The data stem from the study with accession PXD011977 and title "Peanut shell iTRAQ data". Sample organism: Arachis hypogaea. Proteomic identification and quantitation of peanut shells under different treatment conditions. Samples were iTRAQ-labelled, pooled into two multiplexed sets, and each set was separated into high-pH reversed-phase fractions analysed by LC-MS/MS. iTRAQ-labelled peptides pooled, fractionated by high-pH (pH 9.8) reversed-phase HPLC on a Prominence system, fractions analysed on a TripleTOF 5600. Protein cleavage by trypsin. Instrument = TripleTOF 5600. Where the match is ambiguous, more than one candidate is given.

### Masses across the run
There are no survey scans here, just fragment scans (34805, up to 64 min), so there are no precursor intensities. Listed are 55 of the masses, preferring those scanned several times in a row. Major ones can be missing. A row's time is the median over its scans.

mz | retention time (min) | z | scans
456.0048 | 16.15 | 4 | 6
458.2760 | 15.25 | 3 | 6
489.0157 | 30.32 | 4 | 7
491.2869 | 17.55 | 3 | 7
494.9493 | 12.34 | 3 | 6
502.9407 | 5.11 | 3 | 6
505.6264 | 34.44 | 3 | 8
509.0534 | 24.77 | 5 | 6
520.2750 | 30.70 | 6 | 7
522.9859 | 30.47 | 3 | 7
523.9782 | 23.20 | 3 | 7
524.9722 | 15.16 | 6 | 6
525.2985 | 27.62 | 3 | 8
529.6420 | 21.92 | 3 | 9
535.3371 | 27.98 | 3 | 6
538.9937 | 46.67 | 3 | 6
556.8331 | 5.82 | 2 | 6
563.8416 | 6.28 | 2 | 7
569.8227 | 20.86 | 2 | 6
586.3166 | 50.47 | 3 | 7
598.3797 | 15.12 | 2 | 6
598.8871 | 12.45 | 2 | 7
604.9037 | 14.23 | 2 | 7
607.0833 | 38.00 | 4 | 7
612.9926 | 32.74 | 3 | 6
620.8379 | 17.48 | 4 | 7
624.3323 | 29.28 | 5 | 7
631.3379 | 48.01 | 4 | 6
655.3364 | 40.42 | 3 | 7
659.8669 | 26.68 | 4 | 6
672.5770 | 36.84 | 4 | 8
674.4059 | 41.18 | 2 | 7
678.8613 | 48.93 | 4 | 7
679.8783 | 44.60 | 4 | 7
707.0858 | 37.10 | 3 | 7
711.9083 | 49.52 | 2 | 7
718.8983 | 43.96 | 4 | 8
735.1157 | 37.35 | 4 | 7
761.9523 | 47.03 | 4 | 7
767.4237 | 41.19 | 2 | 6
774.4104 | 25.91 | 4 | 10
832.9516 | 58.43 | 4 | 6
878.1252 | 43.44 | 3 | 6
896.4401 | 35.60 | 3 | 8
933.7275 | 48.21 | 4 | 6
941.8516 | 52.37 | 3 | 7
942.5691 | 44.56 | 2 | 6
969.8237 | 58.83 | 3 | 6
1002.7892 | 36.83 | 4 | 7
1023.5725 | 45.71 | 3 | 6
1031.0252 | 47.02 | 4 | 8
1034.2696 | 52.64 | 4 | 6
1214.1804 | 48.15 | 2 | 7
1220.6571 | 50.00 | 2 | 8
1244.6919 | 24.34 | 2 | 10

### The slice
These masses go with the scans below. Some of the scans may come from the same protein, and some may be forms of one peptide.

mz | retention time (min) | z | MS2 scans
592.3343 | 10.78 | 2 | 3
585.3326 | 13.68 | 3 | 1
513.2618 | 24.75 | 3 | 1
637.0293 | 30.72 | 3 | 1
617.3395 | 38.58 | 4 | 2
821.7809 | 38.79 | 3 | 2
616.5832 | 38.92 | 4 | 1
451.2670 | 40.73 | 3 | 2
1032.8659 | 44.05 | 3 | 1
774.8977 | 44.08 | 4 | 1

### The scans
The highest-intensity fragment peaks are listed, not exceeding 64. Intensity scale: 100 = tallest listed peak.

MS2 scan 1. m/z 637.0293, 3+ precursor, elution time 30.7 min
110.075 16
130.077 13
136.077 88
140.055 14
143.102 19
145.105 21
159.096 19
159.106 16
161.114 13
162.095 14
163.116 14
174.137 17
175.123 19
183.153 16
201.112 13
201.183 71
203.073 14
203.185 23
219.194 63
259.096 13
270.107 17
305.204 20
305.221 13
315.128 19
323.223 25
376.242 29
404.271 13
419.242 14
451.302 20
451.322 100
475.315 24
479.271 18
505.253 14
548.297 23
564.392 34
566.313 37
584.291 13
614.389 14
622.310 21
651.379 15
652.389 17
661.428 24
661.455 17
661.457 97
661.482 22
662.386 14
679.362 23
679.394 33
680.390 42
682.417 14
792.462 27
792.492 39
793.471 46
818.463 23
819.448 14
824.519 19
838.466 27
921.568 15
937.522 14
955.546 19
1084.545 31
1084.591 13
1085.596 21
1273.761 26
Candidate peptides: {"(+304.21)-SSSILYEYPIK(+304.21) via the M+1 peak": "99%"}
Peak identities: [(451.322, "y1"), (564.392, "y2"), (661.455, "y3"), (824.519, "y4"), (479.271, "b2"), (566.313, "b3"), (679.394, "b4"), (792.492, "b5"), (955.546, "b6"), (1084.591, "b7"), (548.297, "b3-H2O"), (937.522, "b6-H2O"), (136.077, "imm(Y)"), (1085.596, "b7 iso1")]

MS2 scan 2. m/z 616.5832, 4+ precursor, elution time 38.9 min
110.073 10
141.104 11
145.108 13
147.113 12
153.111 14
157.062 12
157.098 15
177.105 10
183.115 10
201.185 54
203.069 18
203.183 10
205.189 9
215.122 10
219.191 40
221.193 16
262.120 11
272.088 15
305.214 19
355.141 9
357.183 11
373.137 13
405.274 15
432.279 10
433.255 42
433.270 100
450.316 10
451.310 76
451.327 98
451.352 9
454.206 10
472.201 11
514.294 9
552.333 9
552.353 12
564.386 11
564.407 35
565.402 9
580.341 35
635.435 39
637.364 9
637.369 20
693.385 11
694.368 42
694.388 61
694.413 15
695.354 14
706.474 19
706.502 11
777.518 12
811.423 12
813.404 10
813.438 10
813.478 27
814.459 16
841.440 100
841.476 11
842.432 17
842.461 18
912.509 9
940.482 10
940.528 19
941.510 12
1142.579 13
Candidate peptides: {"(+304.21)-QFGGFVSDSTVGAEAAALK(+304.21)": "99%"}
Peak identities: [(451.310, "y1"), (564.407, "y2"), (635.435, "y3"), (706.474, "y4"), (777.518, "y5"), (433.270, "b1"), (580.341, "b2"), (637.364, "b3"), (694.388, "b4"), (841.440, "b5"), (940.528, "b6"), (1142.579, "b8"), (405.274, "a1"), (552.353, "a2"), (262.120, "FGG internal"), (305.214, "cleaved tag")]

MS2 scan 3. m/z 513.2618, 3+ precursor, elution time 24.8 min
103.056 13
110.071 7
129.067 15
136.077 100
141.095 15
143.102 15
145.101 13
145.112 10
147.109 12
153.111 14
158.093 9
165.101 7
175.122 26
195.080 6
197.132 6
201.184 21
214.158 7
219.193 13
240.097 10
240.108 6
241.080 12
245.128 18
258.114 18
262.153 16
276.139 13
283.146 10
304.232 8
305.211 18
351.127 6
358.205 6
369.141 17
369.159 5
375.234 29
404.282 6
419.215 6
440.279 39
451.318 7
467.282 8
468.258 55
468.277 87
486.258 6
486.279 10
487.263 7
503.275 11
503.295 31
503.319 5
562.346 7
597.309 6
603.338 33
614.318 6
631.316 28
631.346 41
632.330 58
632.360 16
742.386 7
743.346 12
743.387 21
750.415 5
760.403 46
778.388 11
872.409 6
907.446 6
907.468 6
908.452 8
Candidate peptides: {"(+304.21)-YYFQEQLSR": "99%"}
Peak identities: [(175.122, "y1"), (262.153, "y2"), (375.234, "y3"), (503.295, "y4"), (632.330, "y5"), (760.403, "y6"), (907.468, "y7"), (468.277, "b1"), (631.346, "b2"), (158.093, "y1-NH3"), (245.128, "y2-NH3"), (358.205, "y3-NH3"), (486.258, "y4-NH3"), (614.318, "y5-H2O"), (742.386, "y6-H2O"), (743.387, "y6-NH3"), (440.279, "a1"), (603.338, "a2"), (750.415, "a3"), (136.077, "imm(Y)")]

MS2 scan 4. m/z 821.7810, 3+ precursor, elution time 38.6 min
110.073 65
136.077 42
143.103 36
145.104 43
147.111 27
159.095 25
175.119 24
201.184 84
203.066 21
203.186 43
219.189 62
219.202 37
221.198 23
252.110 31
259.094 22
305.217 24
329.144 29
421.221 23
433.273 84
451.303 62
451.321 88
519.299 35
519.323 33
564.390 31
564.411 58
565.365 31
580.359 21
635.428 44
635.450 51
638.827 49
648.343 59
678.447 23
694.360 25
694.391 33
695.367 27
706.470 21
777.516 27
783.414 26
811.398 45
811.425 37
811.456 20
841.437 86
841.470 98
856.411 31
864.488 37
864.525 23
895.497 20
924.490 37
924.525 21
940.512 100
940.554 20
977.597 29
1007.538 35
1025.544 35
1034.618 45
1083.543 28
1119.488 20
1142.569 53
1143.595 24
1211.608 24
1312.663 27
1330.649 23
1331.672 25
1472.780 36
The same neutral mass as scan 2, in a different charge state and at about the same time. Recurring here: scan 2's b5, b6, b8, y1, y2, y3, y4 and y5.
Candidate peptides: {"(+304.21)-QFGGFVSDSTVGAEAAALK(+304.21)": "99%"}
Peak identities: [(451.321, "y1"), (564.411, "y2"), (635.428, "y3"), (706.470, "y4"), (777.516, "y5"), (977.597, "y7"), (1034.618, "y8"), (433.273, "b1"), (694.391, "b4"), (841.437, "b5"), (940.512, "b6"), (1142.569, "b8"), (1330.649, "b10"), (1007.538, "y18-NH3^2"), (1211.608, "b9-H2O"), (1312.663, "b10-H2O"), (329.144, "GAEA internal")]

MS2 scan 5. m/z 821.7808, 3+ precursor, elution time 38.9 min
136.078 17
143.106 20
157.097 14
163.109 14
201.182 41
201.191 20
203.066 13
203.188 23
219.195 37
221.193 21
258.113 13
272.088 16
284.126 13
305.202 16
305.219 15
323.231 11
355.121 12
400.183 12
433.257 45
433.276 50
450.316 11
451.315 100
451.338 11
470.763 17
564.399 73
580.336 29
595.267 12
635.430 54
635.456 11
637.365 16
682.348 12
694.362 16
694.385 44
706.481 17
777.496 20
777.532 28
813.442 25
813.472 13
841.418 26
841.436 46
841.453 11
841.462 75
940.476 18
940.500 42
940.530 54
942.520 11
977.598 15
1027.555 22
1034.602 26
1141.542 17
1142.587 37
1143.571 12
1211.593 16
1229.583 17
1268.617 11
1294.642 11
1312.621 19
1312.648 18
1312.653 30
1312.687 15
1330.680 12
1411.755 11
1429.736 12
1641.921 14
Same precursor as scan 4 and at about the same time. The peaks in common include that scan's b6, b8, y1, y2, y3, y4, y7 and y8.
Candidate peptides: {"(+304.21)-QFGGFVSDSTVGAEAAALK(+304.21)": "99%"}
Peak identities: [(451.315, "y1"), (564.399, "y2"), (635.430, "y3"), (706.481, "y4"), (977.598, "y7"), (1034.602, "y8"), (942.520, "y17^2"), (433.276, "b1"), (580.336, "b2"), (637.365, "b3"), (694.385, "b4"), (841.453, "b5"), (940.530, "b6"), (1027.555, "b7"), (1142.587, "b8"), (1330.680, "b10"), (1429.736, "b11"), (1211.593, "b9-H2O"), (1312.648, "b10-H2O"), (157.097, "VG internal"), (203.066, "SD internal")]

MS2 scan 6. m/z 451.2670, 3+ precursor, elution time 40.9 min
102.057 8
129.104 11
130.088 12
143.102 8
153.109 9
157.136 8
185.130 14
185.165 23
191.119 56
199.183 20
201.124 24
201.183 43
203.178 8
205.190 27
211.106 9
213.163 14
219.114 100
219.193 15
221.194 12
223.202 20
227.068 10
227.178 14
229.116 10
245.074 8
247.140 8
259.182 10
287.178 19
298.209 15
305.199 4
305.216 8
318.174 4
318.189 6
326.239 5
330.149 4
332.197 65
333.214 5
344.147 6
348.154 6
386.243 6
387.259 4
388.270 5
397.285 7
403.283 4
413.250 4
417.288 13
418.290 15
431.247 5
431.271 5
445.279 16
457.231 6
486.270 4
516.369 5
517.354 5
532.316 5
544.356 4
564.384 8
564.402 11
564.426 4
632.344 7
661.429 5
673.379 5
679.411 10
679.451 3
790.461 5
Candidate peptides: {"FALLVEDLK(+304.21)": "98%"}
Peak identities: [(564.402, "y2"), (219.114, "b2"), (332.197, "b3"), (445.279, "b4"), (544.356, "b5"), (673.379, "b6"), (661.429, "y3-H2O"), (790.461, "y4-H2O"), (191.119, "a2"), (417.288, "a4"), (344.147, "VED internal"), (457.231, "LVED internal"), (102.057, "imm(E)")]

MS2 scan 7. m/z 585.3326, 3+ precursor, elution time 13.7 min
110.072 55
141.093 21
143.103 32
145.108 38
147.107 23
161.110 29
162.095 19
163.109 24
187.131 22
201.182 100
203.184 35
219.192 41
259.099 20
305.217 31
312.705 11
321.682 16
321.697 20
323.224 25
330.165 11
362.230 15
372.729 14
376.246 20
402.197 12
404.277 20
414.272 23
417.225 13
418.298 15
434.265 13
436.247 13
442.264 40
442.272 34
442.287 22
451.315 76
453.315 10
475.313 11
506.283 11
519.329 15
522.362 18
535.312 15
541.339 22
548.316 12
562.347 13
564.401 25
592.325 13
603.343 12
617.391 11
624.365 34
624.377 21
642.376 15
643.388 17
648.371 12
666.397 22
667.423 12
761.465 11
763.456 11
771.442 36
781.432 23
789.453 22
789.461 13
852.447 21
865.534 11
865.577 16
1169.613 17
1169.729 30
Candidate peptides: {"(+304.21)-HVTFLADGSAK(+304.21)": "99%"}
Peak identities: [(451.315, "y1"), (522.362, "y2"), (666.397, "y4"), (781.432, "y5"), (442.272, "b1"), (541.339, "b2"), (642.376, "b3"), (321.697, "b3^2"), (789.453, "b4"), (648.371, "y10-NH3^2"), (624.377, "b3-H2O"), (771.442, "b4-H2O"), (414.272, "a1"), (110.072, "imm(H)")]

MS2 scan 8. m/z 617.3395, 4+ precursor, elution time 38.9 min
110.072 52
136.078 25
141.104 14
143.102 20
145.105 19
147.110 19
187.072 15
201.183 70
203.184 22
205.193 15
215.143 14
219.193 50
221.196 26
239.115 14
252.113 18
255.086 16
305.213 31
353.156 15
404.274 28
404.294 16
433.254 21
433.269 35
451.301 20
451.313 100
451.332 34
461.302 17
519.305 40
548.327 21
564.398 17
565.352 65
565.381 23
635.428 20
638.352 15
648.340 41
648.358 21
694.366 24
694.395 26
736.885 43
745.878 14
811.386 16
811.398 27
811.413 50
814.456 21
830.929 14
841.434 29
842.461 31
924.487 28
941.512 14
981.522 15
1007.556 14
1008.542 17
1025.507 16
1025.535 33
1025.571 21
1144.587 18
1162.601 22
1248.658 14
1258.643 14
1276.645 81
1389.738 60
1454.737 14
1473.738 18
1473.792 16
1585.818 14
Candidate peptides: {"(+304.21)-QFGGFVSDSTVGAEAAALK(+304.21) via the M+3 peak": "80%"}
Peak identities: [(451.313, "y1"), (564.398, "y2"), (635.428, "y3"), (433.269, "b1"), (694.366, "b4"), (841.434, "b5"), (305.213, "cleaved tag")]

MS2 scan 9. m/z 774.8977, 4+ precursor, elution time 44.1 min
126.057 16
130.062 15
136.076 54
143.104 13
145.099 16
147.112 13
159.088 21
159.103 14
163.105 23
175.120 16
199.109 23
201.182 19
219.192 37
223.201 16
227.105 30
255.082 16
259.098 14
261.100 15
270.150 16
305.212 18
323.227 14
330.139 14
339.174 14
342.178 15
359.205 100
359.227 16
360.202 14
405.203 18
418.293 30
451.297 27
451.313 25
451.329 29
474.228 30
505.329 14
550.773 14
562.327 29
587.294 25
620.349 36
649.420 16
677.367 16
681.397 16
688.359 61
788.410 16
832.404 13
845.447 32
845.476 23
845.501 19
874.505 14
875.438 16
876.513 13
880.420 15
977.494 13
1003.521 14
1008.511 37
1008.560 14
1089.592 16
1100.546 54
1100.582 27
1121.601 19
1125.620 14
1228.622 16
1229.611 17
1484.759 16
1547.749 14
Candidate peptides: {"(+304.21)-LSN(+0.98)GPAYLNSPTAYIEPESVTLDPSR": "99%"}
Peak identities: [(175.120, "y1"), (359.205, "y3"), (474.228, "y4"), (688.359, "y6"), (1003.521, "y9"), (1100.546, "y10"), (550.773, "y10^2"), (1229.611, "y11"), (418.293, "b1"), (505.329, "b2"), (620.349, "b3"), (677.367, "b4"), (845.476, "b6"), (1008.511, "b7"), (1121.601, "b8"), (342.178, "y3-NH3"), (136.076, "imm(Y)"), (305.212, "cleaved tag")]

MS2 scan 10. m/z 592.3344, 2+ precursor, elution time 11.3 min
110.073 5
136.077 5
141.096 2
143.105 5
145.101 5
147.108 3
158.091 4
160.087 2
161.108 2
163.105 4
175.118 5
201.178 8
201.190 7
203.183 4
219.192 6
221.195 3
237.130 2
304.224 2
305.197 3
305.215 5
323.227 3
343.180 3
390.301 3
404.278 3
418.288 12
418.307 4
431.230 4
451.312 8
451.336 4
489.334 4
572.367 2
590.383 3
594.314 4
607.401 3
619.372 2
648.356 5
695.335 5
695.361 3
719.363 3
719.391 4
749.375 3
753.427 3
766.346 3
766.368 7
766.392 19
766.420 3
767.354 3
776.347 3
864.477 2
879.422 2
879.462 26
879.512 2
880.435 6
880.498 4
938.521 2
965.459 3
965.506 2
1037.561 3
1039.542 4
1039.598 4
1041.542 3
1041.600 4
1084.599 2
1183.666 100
Candidate peptides: {"(+304.21)-IATYANAR": "85%"}
Peak identities: [(175.118, "y1"), (431.230, "y4"), (695.335, "y6"), (766.392, "y7"), (489.334, "b2"), (590.383, "b3"), (938.521, "b6"), (158.091, "y1-NH3"), (572.367, "b3-H2O"), (390.301, "a1"), (1183.666, "parent"), (136.077, "imm(Y)")]

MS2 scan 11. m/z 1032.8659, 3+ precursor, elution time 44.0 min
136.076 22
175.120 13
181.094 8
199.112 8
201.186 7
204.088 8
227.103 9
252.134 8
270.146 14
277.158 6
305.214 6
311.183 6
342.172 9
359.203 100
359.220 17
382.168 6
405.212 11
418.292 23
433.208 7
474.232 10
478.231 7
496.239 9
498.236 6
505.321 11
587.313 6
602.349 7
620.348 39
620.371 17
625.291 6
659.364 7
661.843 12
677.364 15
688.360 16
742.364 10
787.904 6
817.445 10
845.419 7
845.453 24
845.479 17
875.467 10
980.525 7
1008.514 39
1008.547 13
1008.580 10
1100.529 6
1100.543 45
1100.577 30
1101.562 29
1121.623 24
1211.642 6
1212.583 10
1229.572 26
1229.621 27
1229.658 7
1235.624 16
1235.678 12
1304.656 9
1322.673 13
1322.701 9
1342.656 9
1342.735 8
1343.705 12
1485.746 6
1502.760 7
The same neutral mass as scan 9, at another charge and at about the same time. The peaks in common include scan 9's b7, b8, y1, y3, y4, y6, y10 and y11.
Candidate peptides: {"(+304.21)-LSN(+0.98)GPAYLNSPTAYIEPESVTLDPSR": "90%"}
Peak identities: [(175.120, "y1"), (359.203, "y3"), (474.232, "y4"), (587.313, "y5"), (688.360, "y6"), (1100.543, "y10"), (1229.621, "y11"), (418.292, "b1"), (505.321, "b2"), (620.348, "b3"), (677.364, "b4"), (845.479, "b6"), (1008.514, "b7"), (1121.623, "b8"), (1235.678, "b9"), (1322.701, "b10"), (342.172, "y3-NH3"), (1212.583, "y11-NH3"), (602.349, "b3-H2O"), (659.364, "b4-H2O"), (1304.656, "b10-H2O"), (1502.760, "b12-H2O"), (227.103, "EP internal"), (252.134, "PTA-H2O internal"), (270.146, "PTA internal"), (433.208, "PTAY internal"), (478.231, "YLNS internal"), (136.076, "imm(Y)"), (305.214, "cleaved tag")]

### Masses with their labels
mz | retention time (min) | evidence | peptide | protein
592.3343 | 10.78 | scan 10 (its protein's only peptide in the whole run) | (+304.21)-IATYANAR | H(+)-exporting diphosphatase (A0A445BQJ6) (rests on one peptide)
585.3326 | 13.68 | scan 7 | (+304.21)-HVTFLADGSAK(+304.21) | Glutaredoxin-dependent peroxiredoxin (Q06H32)
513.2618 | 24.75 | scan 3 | (+304.21)-YYFQEQLSR | Gamma carbonic anhydrase 1 (A0A444YWV3)
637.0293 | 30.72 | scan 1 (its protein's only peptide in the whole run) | (+304.21)-SSSILYEYPIK(+304.21) via the M+1 peak | GPI transamidase component PIG-T (A0A444XFQ6) (rests on one peptide)
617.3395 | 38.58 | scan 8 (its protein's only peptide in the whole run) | (+304.21)-QFGGFVSDSTVGAEAAALK(+304.21) via the M+3 peak (uncertain) | Heme-binding protein (A0A445A3M9), if the peptide is right (rests on one peptide)
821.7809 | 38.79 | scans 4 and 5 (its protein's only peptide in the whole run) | (+304.21)-QFGGFVSDSTVGAEAAALK(+304.21) | Heme-binding protein (A0A445A3M9) (rests on one peptide)
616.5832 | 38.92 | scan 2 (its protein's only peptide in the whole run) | (+304.21)-QFGGFVSDSTVGAEAAALK(+304.21) | Heme-binding protein (A0A445A3M9) (rests on one peptide)
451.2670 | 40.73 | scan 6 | FALLVEDLK(+304.21) | Glutaredoxin-dependent peroxiredoxin (Q06H32)
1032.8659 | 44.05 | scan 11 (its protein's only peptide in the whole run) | (+304.21)-LSN(+0.98)GPAYLNSPTAYIEPESVTLDPSR | Delta-1-pyrroline-5-carboxylate synthase (A0A445DGC5) (rests on one peptide)
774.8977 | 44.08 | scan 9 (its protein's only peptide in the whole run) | (+304.21)-LSN(+0.98)GPAYLNSPTAYIEPESVTLDPSR | Delta-1-pyrroline-5-carboxylate synthase (A0A445DGC5) (rests on one peptide)

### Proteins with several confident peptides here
- Scans 6 and 7: 2 peptides of Glutaredoxin-dependent peroxiredoxin (Ahy_B05g074802, Q06H32). These scans cover residues 97-107 and 130-138 of its 162 residues.